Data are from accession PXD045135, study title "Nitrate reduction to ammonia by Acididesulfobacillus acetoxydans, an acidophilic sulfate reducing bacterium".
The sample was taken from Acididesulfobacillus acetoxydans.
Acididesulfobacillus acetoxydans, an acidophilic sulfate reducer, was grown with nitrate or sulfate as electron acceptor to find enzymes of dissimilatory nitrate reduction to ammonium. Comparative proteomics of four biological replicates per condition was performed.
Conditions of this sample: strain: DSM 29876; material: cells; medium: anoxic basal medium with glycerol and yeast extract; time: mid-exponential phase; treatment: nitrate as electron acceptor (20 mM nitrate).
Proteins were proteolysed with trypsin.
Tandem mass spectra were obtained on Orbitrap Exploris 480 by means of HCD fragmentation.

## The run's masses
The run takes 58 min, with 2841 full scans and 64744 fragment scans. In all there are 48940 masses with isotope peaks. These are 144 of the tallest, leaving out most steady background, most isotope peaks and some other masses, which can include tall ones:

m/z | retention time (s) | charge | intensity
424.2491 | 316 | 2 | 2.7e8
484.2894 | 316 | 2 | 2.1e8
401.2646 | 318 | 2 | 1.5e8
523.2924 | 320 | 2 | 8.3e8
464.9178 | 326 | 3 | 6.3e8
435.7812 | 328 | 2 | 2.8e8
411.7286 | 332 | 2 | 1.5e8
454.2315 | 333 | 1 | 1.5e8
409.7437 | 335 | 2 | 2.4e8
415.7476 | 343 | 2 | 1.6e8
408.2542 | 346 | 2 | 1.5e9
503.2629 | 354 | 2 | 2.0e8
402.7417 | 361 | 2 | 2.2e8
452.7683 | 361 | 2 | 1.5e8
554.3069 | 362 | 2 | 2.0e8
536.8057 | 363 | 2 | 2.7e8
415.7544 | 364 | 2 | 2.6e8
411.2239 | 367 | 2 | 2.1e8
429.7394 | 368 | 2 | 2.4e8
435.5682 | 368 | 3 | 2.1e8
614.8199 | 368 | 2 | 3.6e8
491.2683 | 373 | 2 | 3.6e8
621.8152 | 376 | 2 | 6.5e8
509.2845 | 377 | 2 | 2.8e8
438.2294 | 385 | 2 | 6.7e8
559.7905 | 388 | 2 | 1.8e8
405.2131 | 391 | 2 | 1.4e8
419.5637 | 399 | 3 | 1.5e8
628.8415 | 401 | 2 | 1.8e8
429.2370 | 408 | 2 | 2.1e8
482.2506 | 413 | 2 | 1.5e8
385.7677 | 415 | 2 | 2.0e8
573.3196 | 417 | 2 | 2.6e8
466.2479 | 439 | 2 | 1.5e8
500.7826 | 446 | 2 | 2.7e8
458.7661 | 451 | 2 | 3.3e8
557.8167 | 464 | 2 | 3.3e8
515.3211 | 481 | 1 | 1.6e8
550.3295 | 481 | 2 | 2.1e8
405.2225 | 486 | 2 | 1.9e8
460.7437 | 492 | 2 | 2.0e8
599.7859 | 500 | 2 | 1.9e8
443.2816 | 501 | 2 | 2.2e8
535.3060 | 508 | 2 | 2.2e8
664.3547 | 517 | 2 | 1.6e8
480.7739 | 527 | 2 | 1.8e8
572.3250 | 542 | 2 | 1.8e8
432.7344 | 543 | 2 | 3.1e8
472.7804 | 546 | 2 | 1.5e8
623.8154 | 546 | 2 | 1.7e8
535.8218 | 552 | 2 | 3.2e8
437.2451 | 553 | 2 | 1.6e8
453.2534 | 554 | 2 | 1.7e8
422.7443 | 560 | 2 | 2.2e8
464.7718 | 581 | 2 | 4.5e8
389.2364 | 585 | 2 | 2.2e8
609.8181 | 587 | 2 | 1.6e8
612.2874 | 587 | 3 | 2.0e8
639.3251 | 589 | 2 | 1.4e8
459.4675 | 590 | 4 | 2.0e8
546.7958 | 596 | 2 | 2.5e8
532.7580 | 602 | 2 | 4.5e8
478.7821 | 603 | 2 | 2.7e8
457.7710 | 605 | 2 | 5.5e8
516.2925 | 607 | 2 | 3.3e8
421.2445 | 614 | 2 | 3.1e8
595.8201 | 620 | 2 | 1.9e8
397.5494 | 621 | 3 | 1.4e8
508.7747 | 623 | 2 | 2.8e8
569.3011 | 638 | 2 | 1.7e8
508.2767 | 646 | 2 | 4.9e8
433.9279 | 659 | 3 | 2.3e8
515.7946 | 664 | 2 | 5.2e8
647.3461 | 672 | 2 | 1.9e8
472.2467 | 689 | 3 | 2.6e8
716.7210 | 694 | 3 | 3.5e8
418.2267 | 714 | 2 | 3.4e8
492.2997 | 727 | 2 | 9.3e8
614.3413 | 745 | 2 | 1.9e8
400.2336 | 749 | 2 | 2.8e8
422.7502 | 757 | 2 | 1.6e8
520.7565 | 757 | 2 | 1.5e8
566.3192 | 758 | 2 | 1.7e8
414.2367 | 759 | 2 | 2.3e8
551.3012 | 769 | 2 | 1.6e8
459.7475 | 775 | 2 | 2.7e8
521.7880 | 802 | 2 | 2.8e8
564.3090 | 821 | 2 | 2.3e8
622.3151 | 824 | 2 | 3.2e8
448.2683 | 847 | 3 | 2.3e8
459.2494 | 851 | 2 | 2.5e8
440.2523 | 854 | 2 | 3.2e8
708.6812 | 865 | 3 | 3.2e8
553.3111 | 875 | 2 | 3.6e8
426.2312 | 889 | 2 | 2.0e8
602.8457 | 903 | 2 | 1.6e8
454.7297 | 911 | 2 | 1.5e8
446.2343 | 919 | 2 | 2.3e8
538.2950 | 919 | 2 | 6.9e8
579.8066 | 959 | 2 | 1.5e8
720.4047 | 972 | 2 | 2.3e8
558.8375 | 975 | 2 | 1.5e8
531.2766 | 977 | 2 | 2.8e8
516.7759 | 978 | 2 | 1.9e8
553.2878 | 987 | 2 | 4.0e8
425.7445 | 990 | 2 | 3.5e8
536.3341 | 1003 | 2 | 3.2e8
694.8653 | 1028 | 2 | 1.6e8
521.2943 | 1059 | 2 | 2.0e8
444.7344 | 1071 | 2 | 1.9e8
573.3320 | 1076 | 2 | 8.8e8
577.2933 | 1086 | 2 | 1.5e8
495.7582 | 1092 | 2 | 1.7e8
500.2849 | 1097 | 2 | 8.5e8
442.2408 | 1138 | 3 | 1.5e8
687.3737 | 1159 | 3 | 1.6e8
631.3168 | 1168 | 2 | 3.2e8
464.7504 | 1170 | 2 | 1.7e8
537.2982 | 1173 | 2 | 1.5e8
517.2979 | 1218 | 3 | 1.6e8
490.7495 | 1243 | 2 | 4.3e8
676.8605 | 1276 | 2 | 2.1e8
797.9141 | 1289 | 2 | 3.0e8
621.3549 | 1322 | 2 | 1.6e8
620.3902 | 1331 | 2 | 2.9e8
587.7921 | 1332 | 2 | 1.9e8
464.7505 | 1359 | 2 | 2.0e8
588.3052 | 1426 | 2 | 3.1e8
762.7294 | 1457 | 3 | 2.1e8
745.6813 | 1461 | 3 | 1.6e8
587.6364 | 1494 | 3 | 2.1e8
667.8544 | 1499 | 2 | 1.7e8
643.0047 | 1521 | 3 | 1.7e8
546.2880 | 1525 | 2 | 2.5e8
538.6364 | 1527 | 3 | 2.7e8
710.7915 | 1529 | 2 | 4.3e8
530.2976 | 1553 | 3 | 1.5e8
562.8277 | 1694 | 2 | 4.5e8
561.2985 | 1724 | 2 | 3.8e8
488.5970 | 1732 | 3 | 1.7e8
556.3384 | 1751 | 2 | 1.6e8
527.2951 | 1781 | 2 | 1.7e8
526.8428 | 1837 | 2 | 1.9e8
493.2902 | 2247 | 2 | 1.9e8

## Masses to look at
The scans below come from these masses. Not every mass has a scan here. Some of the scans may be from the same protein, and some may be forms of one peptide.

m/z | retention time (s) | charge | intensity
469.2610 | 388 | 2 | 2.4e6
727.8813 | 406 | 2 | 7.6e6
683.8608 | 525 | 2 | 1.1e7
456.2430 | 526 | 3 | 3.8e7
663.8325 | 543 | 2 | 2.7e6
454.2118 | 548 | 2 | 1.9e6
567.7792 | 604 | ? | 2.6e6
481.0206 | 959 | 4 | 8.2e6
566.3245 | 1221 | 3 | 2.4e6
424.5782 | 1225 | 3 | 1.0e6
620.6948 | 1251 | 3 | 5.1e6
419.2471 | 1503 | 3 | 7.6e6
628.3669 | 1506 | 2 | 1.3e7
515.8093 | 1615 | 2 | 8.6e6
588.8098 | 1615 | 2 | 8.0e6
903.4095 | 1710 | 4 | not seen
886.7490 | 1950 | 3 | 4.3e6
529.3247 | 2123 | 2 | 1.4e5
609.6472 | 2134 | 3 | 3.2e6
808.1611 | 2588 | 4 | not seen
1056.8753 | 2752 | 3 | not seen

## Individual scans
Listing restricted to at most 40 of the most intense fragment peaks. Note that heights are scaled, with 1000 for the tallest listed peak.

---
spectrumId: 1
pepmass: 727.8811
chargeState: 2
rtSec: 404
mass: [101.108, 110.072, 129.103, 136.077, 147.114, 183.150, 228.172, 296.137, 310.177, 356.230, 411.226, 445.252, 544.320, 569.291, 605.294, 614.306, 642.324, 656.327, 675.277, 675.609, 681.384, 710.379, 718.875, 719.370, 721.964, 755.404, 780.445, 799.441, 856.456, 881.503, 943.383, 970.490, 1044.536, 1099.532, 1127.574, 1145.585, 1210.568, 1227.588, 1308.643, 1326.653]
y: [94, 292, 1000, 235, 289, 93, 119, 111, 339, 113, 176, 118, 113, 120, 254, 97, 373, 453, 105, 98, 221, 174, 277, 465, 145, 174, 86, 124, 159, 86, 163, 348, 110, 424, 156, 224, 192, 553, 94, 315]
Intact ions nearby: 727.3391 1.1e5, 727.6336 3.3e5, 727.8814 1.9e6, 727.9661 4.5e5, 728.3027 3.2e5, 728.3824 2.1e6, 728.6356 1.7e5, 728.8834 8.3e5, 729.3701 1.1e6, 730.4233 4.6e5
Fragment ions: {"y1-H2O+": 129.103, "y11+": 1227.588, "precursor-NH3++": 719.370, "y6+": 656.327, "y10+": 1099.532, "y9+": 970.490, "y2+": 310.177, "y12+": 1326.653, "y1+": 147.114, "precursor-H2O++": 718.875, "y11-H2O++": 605.294, "imm. Y": 136.077, "b11+": 1145.585, "y11-NH3+": 1210.568, "y3+": 411.226, "y7+": 755.404, "b11-H2O+": 1127.574, "b7+": 799.441, "y5+": 569.291, "b2+": 228.172, "b3+": 356.230, "b10+": 1044.536, "a1+": 101.108, "b12+": 1308.643}
Top candidate: KVQENTVSSATYK (prob. 99%)

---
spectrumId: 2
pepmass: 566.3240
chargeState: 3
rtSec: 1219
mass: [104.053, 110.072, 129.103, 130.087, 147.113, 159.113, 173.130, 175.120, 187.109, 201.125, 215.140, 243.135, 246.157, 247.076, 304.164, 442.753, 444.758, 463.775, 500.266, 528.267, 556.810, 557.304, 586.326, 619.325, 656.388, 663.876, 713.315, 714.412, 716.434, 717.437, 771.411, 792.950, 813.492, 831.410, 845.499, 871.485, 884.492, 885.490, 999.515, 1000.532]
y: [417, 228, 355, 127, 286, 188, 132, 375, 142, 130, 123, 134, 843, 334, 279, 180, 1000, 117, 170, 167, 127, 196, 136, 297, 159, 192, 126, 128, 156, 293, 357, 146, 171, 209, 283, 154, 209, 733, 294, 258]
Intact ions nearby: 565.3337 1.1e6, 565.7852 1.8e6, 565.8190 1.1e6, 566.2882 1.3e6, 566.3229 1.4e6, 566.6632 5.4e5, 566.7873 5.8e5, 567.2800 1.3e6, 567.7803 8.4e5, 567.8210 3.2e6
Fragment ions: {"y1-H2O+": 129.103, "y1+": 147.113, "b9+": 884.492, "y13++": 663.876, "y8+": 813.492, "y2-NH3+": 187.109, "y6+": 586.326, "a2+": 173.130, "b2+": 201.125, "y7+": 714.412, "y1-NH3+": 130.087}
Top candidate: LSGINATQVVKPDLGGK (prob. 90%)

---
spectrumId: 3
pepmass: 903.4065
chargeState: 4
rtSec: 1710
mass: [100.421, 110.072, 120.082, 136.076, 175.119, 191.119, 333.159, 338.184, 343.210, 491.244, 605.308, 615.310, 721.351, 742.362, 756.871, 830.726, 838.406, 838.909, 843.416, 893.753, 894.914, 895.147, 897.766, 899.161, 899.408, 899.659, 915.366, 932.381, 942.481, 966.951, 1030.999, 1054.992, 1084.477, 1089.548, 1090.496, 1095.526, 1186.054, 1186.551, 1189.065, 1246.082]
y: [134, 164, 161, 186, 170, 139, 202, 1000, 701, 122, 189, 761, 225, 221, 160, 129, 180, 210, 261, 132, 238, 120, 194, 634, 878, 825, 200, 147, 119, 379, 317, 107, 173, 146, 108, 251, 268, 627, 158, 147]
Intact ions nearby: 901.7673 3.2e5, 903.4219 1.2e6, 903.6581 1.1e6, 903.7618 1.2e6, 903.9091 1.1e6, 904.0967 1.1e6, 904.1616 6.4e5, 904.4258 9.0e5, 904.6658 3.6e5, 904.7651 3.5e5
Fragment ions: {"internal-VTH": 338.184, "precursor-NH3++++ M+1": 899.408, "precursor-NH3++++ M+2": 899.659, "y3+": 343.210, "precursor-NH3++++": 899.161, "y7+": 843.416, "y6+": 742.362, "b8-NH3+": 915.366, "y5+": 605.308, "imm. Y": 136.076, "y1+": 175.119, "imm. H": 110.072, "imm. F": 120.082, "b8+": 932.381, "y9+": 1089.548, "y23+++": 893.753, "y8+": 942.481, "y18++": 1054.992}
Top candidate: QTSEHYADPQTMIDHSSQNSTYFVTHFDPAR (prob. 90%)

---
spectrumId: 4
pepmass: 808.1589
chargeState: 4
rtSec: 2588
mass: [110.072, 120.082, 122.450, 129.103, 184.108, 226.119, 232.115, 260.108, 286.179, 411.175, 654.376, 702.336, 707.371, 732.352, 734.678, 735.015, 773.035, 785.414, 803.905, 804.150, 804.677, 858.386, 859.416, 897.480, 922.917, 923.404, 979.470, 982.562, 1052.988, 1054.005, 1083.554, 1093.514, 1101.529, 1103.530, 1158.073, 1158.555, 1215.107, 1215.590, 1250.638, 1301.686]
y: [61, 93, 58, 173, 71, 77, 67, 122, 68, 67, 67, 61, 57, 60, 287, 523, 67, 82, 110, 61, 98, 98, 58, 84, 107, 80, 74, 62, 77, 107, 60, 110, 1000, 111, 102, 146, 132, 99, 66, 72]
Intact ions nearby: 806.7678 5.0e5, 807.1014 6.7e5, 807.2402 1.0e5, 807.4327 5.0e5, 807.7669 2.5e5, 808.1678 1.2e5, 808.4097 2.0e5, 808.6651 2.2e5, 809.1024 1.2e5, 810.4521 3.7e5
Fragment ions: {"y19++": 1101.529, "y19+++ M+1": 735.015, "y19+++": 734.678, "b2+": 260.108, "b20-NH3++": 1103.530, "precursor-NH3++++": 803.905, "y16++": 922.917, "y20++": 1158.073, "y15++": 858.386, "imm. F": 120.082, "b9-H2O+": 897.480, "y18++": 1052.988, "y17++": 979.470, "internal-IAT": 286.179, "a2+": 232.115, "precursor-NH3++++ M+1": 804.150, "imm. H": 110.072, "y18+++": 702.336, "y13++": 732.352}
Top candidate: QMVSIATALIPFLEHDDANRALMGSNMQR (prob. 90%)

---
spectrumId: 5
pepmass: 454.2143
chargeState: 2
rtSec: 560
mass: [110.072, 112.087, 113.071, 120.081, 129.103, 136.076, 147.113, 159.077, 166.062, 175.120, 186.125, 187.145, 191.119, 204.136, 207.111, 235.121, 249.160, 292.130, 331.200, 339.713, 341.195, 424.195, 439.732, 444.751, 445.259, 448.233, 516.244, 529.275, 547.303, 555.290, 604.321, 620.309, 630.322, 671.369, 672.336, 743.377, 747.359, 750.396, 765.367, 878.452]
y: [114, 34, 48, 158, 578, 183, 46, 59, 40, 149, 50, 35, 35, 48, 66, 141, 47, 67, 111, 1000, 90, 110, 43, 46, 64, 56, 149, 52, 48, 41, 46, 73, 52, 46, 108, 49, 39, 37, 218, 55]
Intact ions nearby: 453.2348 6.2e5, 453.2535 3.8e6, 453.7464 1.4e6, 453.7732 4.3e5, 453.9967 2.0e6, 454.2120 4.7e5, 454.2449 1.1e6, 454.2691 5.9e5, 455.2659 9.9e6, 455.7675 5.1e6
Fragment ions: {"y1-H2O+": 129.103, "imm. F": 120.081, "y5+": 620.309, "b2+": 159.077, "y1+": 147.113}
Top candidate: TGEPFDNK (prob. 90%)

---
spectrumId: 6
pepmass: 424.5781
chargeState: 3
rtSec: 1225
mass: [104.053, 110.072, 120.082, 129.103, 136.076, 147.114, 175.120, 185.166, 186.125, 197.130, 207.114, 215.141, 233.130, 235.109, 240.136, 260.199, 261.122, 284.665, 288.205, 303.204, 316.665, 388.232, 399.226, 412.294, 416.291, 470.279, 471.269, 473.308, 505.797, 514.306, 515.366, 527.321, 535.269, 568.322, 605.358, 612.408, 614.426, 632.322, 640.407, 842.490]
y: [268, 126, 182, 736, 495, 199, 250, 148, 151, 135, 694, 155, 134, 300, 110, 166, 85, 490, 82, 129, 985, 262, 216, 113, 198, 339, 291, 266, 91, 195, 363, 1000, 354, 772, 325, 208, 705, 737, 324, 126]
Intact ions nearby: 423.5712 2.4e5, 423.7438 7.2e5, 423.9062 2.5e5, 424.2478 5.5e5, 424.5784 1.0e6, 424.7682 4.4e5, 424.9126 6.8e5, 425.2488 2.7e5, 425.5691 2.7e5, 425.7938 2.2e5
Fragment ions: {"b5+": 527.321, "y5++": 316.665, "y5-CH4SO+": 568.322, "y5+": 632.322, "y5-CH4SO++": 284.665, "y4+": 535.269, "b6+": 640.407, "y4-CH4SO+": 471.269, "imm. M": 104.053, "y3+": 388.232, "y1+": 175.120, "internal-LGLD": 399.226, "a6+": 612.408, "b4+": 412.294}
Top candidate: KLGLDIPM[Oxidation]NVR (prob. 99%)

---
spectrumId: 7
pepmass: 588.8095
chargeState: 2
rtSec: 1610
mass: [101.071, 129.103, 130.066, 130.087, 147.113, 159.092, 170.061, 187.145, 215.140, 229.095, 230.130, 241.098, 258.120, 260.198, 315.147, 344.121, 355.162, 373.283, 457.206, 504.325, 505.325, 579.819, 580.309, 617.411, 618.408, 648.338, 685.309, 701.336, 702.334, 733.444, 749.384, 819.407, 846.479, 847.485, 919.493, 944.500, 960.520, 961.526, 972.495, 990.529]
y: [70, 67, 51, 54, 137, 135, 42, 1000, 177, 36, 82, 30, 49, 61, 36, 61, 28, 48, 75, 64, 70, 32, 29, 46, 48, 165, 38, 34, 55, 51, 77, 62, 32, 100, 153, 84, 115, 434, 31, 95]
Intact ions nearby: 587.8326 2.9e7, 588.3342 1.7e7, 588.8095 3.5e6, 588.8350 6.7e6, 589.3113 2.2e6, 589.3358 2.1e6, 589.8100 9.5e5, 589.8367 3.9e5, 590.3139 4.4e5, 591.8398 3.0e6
Fragment ions: {"y5+": 648.338, "y8+": 919.493, "y1+": 147.113, "imm. W": 159.092, "y9+": 990.529, "a2+": 230.130, "y6+": 749.384, "imm. Q": 101.071, "y1-H2O+": 129.103, "y1-NH3+": 130.087, "b3+": 315.147, "internal-PEQ": 355.162}
Top candidate: WAGLTPEQFK (prob. 99%)

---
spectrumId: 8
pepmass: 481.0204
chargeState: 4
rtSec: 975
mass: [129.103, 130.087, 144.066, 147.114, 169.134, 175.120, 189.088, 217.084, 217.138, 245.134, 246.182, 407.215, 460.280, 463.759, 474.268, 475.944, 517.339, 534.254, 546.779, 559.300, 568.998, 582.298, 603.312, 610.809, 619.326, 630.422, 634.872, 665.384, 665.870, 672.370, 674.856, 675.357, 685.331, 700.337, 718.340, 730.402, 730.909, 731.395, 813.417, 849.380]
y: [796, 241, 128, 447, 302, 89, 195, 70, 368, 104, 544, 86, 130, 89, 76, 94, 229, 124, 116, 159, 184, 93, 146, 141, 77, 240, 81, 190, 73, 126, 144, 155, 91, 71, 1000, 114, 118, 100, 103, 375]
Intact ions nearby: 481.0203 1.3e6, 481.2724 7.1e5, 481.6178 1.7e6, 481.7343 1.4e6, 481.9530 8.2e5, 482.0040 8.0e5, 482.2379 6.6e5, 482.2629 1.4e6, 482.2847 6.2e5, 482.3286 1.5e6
Fragment ions: {"y1-H2O+": 129.103, "y2+": 246.182, "y1+": 147.114, "y1-NH3+": 130.087, "a2+": 189.088, "y16+++": 568.998, "b16+++": 559.300, "b13++ M+1": 675.357, "b13++": 674.856, "b12++": 610.809, "y4+": 460.280, "b6+": 672.370, "b10++": 546.779, "b14++": 731.395, "b11++": 582.298, "b2+": 217.084}
Top candidate: DTSLRVPHGEAGKIVDVK (prob. 99%)

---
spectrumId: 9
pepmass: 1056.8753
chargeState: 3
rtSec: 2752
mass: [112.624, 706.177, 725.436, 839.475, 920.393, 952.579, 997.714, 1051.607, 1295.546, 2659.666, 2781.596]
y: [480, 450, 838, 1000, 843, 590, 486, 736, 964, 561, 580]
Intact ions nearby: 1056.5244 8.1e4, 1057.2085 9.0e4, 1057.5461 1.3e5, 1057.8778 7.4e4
Fragment ions: {"y8+": 839.475, "b10+": 1295.546, "b7+": 920.393, "y7+": 725.436, "y10+": 1051.607}
Top candidate: IM[Oxidation]RQEDMPFMPDGTPIEIVLNPLGVPSR (prob. 30%) or IMRQEDM[Oxidation]PFMPDGTPIEIVLNPLGVPSR (prob. 30%)
Too few site-determining ions to place the modification firmly.

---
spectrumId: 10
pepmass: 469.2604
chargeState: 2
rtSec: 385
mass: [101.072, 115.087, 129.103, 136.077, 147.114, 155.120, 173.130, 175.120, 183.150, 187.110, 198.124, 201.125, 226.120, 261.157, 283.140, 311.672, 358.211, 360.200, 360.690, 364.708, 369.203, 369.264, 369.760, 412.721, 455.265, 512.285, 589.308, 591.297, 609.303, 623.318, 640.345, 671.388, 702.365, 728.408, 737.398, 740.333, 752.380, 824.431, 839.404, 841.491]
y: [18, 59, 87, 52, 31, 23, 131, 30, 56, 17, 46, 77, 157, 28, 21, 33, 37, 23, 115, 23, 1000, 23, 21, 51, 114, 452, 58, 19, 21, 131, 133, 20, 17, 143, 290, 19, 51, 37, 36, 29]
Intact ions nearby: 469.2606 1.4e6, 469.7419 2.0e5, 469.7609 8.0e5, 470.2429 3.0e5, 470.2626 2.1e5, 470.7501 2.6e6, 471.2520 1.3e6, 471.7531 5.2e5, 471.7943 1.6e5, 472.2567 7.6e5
Fragment ions: {"y8++": 369.203, "y6+": 512.285, "y8+": 737.398, "internal-PQ": 226.120, "y7+": 640.345, "a2+": 173.130, "y7-NH3+": 623.318, "y8-NH3++": 360.690, "y5+": 455.265, "y1-H2O+": 129.103, "b2+": 201.125, "y9++": 412.721, "internal-PQ-CO": 198.124, "y9+": 824.431, "y4+": 358.211, "y1+": 147.114, "y3+": 261.157, "internal-PQG": 283.140, "imm. Q": 101.072, "y2-NH3+": 187.110}
Top candidate: LSPQGPPGGK (prob. 99%)

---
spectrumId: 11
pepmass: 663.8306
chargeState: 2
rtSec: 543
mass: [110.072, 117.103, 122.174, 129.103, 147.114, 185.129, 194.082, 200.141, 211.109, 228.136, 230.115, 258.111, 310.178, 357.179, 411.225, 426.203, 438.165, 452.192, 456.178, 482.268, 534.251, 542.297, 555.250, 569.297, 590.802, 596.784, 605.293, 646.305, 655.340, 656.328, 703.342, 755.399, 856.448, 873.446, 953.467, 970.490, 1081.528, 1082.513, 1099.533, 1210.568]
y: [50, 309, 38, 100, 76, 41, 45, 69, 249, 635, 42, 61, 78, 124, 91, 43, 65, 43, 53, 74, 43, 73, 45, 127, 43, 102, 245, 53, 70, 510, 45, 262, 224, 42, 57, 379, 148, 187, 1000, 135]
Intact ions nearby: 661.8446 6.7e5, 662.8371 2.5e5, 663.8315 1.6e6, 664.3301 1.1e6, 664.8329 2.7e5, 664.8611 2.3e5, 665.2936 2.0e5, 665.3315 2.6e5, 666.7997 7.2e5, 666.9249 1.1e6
Relative to scan 1, the neutral mass is about 128.10 Da lighter. Shared peaks include that scan's y1+, y2+, y3+, y5+, y6+, y7+, y9+ and y10+. Shifted by that mass: that scan's b3+ to 228.136 (b2+ here).
Fragment ions: {"y10+": 1099.533, "b2+": 228.136, "y6+": 656.328, "y9+": 970.490, "y7+": 755.399, "b2-NH3+": 211.109, "y11-H2O++": 605.293, "y8+": 856.448, "y10-NH3+": 1082.513, "y10-H2O+": 1081.528, "y11-NH3+": 1210.568, "y5+": 569.297, "b3+": 357.179, "y1-H2O+": 129.103, "y3+": 411.225, "y2+": 310.178, "y1+": 147.114, "y4+": 482.268, "a2+": 200.141, "internal-QE": 258.111, "y9-NH3+": 953.467, "internal-QE-CO": 230.115}
Top candidate: VQENTVSSATYK (prob. 99%)

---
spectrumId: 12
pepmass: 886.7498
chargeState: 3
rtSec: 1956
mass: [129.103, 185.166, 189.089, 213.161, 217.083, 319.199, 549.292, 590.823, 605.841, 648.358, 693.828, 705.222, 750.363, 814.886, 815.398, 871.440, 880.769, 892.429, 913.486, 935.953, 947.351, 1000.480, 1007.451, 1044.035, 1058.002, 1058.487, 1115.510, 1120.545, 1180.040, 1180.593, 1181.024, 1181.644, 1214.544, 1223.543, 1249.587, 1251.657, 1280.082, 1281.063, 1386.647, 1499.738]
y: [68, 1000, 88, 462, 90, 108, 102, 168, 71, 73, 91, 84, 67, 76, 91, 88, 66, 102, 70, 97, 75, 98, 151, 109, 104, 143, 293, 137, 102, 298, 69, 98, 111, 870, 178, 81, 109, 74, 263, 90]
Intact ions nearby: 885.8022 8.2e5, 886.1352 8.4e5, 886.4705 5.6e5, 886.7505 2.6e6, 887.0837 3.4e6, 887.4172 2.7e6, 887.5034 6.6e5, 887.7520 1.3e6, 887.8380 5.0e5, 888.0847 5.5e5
Fragment ions: {"a2+": 185.166, "y21++": 1223.543, "b2+": 213.161, "y19++": 1115.510, "y12+": 1386.647, "y11+": 1249.587, "y9+": 1007.451, "y10+": 1120.545, "y21-H2O++": 1214.544, "y22++": 1280.082, "y3+": 319.199, "y18++": 1058.002, "y5+": 549.292, "y20++": 1180.040, "y8+": 892.429, "y17++": 1000.480, "y16++": 935.953, "y12++": 693.828, "internal-SE": 217.083, "y13+": 1499.738, "y15++": 871.440, "internal-SE-CO": 189.089, "y14++": 814.886, "y6+": 648.358, "y1-H2O+": 129.103, "y13++": 750.363}
Top candidate: VLSEDDEEIEIHEIDEDVTETAK (prob. 99%)

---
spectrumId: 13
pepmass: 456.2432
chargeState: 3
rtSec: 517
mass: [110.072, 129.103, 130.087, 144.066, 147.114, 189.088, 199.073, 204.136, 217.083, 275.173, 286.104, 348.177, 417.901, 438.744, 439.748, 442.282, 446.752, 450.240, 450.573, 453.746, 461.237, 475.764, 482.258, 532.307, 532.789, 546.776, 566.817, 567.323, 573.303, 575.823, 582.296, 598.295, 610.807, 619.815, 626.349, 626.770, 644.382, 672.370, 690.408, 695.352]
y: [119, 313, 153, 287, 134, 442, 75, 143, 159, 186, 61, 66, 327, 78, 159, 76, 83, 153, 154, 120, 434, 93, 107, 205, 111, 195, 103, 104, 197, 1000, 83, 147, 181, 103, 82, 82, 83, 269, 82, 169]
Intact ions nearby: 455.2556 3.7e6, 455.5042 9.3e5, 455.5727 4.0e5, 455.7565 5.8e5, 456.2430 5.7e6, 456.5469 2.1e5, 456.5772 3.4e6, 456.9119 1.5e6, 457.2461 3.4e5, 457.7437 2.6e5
Against scan 8, this peptide measures about 554.34 Da lighter. The peaks in common include scan 8's b2+, b6+, b10++, b11++, b12++ and y1+.
Fragment ions: {"y11++": 575.823, "a2+": 189.088, "y5+": 461.237, "y12+++": 417.901, "y1-H2O+": 129.103, "b6+": 672.370, "y10++": 532.307, "b5+": 573.303, "b10++": 546.776, "y3+": 275.173, "b12++": 610.807, "y7+": 695.352, "b2+": 217.083, "precursor-H2O+++ M+1": 450.573, "y1-NH3+": 130.087, "precursor-H2O+++": 450.240, "y6+": 598.295, "y2+": 204.136, "y1+": 147.114, "b8++": 453.746, "imm. H": 110.072, "b9++": 482.258, "y11-H2O++ M+1": 567.323, "y11-H2O++": 566.817, "y9++": 475.764, "b11++": 582.296, "y12++": 626.349, "b2-H2O+": 199.073, "y7++": 348.177, "b3-H2O+": 286.104}
Top candidate: DTSLRVPHGEAGK (prob. 99%)

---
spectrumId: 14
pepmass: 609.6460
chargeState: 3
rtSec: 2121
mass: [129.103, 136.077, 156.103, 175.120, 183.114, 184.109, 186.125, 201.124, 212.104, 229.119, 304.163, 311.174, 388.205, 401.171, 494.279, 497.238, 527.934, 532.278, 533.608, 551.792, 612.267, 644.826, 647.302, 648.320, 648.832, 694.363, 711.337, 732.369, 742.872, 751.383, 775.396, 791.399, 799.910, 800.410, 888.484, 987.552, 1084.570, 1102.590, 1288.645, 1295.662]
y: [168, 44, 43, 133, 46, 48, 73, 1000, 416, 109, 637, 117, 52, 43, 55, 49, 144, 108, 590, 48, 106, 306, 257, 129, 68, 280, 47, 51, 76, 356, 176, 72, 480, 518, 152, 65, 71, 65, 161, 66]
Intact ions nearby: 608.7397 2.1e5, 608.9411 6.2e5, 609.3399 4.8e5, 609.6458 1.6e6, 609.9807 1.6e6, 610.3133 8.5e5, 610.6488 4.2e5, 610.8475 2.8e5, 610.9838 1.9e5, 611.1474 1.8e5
Fragment ions: {"a2+": 201.124, "y2+": 304.163, "y14+++": 533.608, "y14++ M+1": 800.410, "y14++": 799.910, "internal-PN": 212.104, "y13++": 751.383, "y11++": 644.826, "y12++": 694.363, "y5+": 647.302, "y6+": 775.396, "y11+": 1288.645, "y7+": 888.484, "y1+": 175.120, "internal-PNV": 311.174, "b2+": 229.119, "y4+": 532.278, "internal-PNVGED": 612.267, "y13-NH3++": 742.872, "y14-NH3++": 791.399, "y9-H2O+": 1084.570, "b12+": 1295.662, "y9+": 1102.590, "y8+": 987.552, "y8++": 494.279, "y6++": 388.205, "internal-PNVGE": 497.238, "internal-PN-CO": 184.109, "y9++": 551.792, "internal-VGED": 401.171}
Top candidate: DIPNVGEDVLKDLDER (prob. 99%)

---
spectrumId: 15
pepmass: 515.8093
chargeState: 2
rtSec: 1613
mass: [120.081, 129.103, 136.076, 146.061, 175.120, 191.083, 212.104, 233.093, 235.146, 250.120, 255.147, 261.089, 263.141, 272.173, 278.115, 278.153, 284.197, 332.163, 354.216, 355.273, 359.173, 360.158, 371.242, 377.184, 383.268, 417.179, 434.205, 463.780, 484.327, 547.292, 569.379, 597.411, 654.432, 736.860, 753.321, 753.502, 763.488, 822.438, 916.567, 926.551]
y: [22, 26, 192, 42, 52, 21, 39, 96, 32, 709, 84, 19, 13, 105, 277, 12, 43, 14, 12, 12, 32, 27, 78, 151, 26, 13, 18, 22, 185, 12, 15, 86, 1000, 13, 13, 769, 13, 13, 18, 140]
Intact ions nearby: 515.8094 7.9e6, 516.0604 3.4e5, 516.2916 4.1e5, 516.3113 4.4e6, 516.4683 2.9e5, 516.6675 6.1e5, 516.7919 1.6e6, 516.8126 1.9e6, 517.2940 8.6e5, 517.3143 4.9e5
Fragment ions: {"y6+": 654.432, "y7+": 753.502, "a2+": 250.120, "b2+": 278.115, "imm. Y": 136.076, "y4+": 484.327, "b3+": 377.184, "y2+": 272.173, "y5+": 597.411, "y2-NH3+": 255.147, "y3+": 371.242, "y1+": 175.120, "internal-GLL": 284.197, "internal-YV-CO": 235.146, "b3-H2O+": 359.173, "b3-NH3+": 360.158, "internal-VGLL": 383.268, "b2-NH3+": 261.089, "b4+": 434.205, "y8+": 916.567, "b4-NH3+": 417.179, "internal-YV": 263.141, "y3-NH3+": 354.216, "b5+": 547.292}
Top candidate: NYVGLLVPR (prob. 99%)

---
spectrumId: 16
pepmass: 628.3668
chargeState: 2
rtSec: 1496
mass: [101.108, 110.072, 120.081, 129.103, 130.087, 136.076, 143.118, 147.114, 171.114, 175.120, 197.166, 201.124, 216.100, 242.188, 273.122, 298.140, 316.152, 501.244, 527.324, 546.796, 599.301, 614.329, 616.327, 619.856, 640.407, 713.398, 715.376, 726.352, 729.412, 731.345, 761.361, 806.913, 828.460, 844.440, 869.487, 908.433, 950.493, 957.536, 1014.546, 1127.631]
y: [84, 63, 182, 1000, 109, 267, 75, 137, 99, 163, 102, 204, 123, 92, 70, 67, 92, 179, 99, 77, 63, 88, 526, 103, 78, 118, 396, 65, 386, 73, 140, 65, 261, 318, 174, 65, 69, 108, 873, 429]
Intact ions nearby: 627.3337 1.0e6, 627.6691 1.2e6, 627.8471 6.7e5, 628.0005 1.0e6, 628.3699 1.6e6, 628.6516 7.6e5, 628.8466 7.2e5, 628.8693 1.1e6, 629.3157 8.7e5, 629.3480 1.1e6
Against scan 6, this peptide measures about 15.99 Da lighter. The peaks in common include that scan's b5+, b6+ and y1+. Shifted by that mass: that scan's y5+ to 616.327.
Fragment ions: {"y9+": 1014.546, "y5+": 616.327, "y10+": 1127.631, "y6+": 729.412, "y7+": 844.440, "y1+": 175.120, "precursor-NH3++": 619.856, "b5+": 527.324, "internal-LG": 171.114, "b2+": 242.188, "a1+": 101.108, "b6+": 640.407, "internal-LG-CO": 143.118, "y5-NH3+": 599.301}
Top candidate: KLGLDIPMNVR (prob. 99%)

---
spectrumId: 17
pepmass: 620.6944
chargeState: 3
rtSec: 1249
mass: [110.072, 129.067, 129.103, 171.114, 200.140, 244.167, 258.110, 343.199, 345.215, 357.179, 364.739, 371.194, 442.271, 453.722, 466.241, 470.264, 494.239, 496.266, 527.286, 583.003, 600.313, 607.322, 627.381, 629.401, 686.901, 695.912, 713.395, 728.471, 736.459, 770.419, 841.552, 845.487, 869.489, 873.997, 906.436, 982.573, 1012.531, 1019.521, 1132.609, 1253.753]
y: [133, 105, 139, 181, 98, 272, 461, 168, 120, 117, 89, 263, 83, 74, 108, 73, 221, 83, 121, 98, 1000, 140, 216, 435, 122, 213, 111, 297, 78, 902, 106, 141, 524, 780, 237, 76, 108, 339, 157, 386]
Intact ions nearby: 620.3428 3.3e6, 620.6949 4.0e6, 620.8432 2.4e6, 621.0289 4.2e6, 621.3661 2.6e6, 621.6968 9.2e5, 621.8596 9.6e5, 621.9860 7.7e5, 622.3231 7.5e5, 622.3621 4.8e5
Fragment ions: {"y17++": 873.997, "y6+": 629.401, "y12+": 1253.753, "b10+": 1019.521, "y7+": 728.471, "y2+": 244.167, "b4+": 371.194, "b9+": 906.436, "y12++": 627.381, "y13++": 695.912, "b2+": 171.114, "a4+": 343.199, "b11+": 1132.609, "y16++": 845.487, "b6+": 607.322, "y1-H2O+": 129.103, "imm. H": 110.072, "y13-H2O++": 686.901, "y3+": 345.215, "internal-GAEV": 357.179, "y8+": 841.552, "y17+++": 583.003, "y7++": 364.739, "a5+": 442.271, "b9++": 453.722, "b5+": 470.264}
Top candidate: IGAEVHPSDILVGKVTPK (prob. 99%)
Likely interfering peptide: AGEIVGIPGAAER, 2+, precursor 620.34. Ions: b2+ 129.067, b3+ 258.110, b6+ 527.286, y6+ 600.313, y7+ 713.395, y8+ 770.419, y9+ 869.489, y10+ 982.573

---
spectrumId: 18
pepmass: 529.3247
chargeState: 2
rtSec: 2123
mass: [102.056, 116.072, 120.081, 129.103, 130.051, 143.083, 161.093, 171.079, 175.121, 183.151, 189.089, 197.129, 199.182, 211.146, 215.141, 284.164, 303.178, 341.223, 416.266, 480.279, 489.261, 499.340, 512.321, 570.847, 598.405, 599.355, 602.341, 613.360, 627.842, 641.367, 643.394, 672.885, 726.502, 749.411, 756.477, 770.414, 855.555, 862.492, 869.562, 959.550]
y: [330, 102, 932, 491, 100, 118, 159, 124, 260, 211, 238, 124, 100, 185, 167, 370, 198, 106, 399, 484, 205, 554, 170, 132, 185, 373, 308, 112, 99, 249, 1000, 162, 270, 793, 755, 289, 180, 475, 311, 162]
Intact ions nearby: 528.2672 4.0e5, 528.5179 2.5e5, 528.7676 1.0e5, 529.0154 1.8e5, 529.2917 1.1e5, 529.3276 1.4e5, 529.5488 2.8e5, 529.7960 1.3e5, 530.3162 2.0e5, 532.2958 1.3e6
Fragment ions: {"y6+": 643.394, "y7+": 756.477, "y4+": 416.266, "b3-H2O+": 284.164, "y8+": 869.562, "y1+": 175.121, "b2+": 189.089, "y3+": 303.178, "y5-NH3+": 512.321, "a2+": 161.093, "b2-H2O+": 171.079, "internal-LLN": 341.223}
Top candidate: STLLNLLAGR (prob. 99%)
Likely interfering peptide: LRLEEEFGGEVEKVPVKR, 4+, precursor 529.30. Ions: y4+ 499.340, y5+ 598.405, b5+ 641.367, y6+ 726.502, b6+ 770.414

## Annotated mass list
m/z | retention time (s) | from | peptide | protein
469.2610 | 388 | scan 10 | LSPQGPPGGK | Conserved protein (A0A8S0W217)
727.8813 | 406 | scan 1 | KVQENTVSSATYK | Conserved protein (A0A8S0W217)
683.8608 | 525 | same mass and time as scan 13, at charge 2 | DTSLRVPHGEAGK | rpoB
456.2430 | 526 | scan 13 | DTSLRVPHGEAGK | rpoB
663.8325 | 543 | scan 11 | VQENTVSSATYK | Conserved protein (A0A8S0W217)
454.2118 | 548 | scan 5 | TGEPFDNK | rpoB
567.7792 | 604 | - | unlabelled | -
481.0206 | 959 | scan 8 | DTSLRVPHGEAGKIVDVK | rpoB
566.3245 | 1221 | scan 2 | LSGINATQVVKPDLGGK | Conserved protein (A0A8S0W217)
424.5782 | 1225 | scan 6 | KLGLDIPM[Oxidation]NVR | rpoB
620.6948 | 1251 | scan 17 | IGAEVHPSDILVGKVTPK | rpoB
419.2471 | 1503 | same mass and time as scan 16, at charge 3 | KLGLDIPMNVR | rpoB
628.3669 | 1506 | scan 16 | KLGLDIPMNVR | rpoB
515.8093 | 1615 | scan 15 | NYVGLLVPR | Haloacid dehalogenase domain protein hydrolase (A0A8S0X4Q8)
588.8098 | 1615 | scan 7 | WAGLTPEQFK | Haloacid dehalogenase domain protein hydrolase (A0A8S0X4Q8)
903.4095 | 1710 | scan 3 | QTSEHYADPQTMIDHSSQNSTYFVTHFDPAR | Conserved protein (A0A8S0W217)
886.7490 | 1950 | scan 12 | VLSEDDEEIEIHEIDEDVTETAK | rpoB
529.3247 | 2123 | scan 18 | STLLNLLAGR | ABC transporter (A0A8S0WZW2)
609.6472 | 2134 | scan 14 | DIPNVGEDVLKDLDER | rpoB
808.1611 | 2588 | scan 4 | QMVSIATALIPFLEHDDANRALMGSNMQR | rpoB
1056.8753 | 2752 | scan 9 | IM[Oxidation]RQEDMPFMPDGTPIEIVLNPLGVPSR (only a guess) | rpoB, if the peptide is right

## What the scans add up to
- Scans 1, 2, 3, 10 and 11: 5 peptides of Conserved protein (DEACI_0900, A0A8S0W217). These scans cover residues 100-130, 256-285 and 356-365 of its 412 residues.
- Scans 4, 5, 6, 8, 12, 13, 14, 16 and 17: 8 peptides of DNA-directed RNA polymerase subunit beta (rpoB, A0A8S0VVU2). These scans cover residues 276-286, 529-557, 716-731, 736-753, 778-795, 926-933 and 1048-1070 of its 1121 residues. Scan 9 may belong here too.
- Scans 7 and 15: 2 peptides of Haloacid dehalogenase domain protein hydrolase (DEACI_1653, A0A8S0X4Q8). These scans cover residues 24-32 and 140-149 of its 232 residues.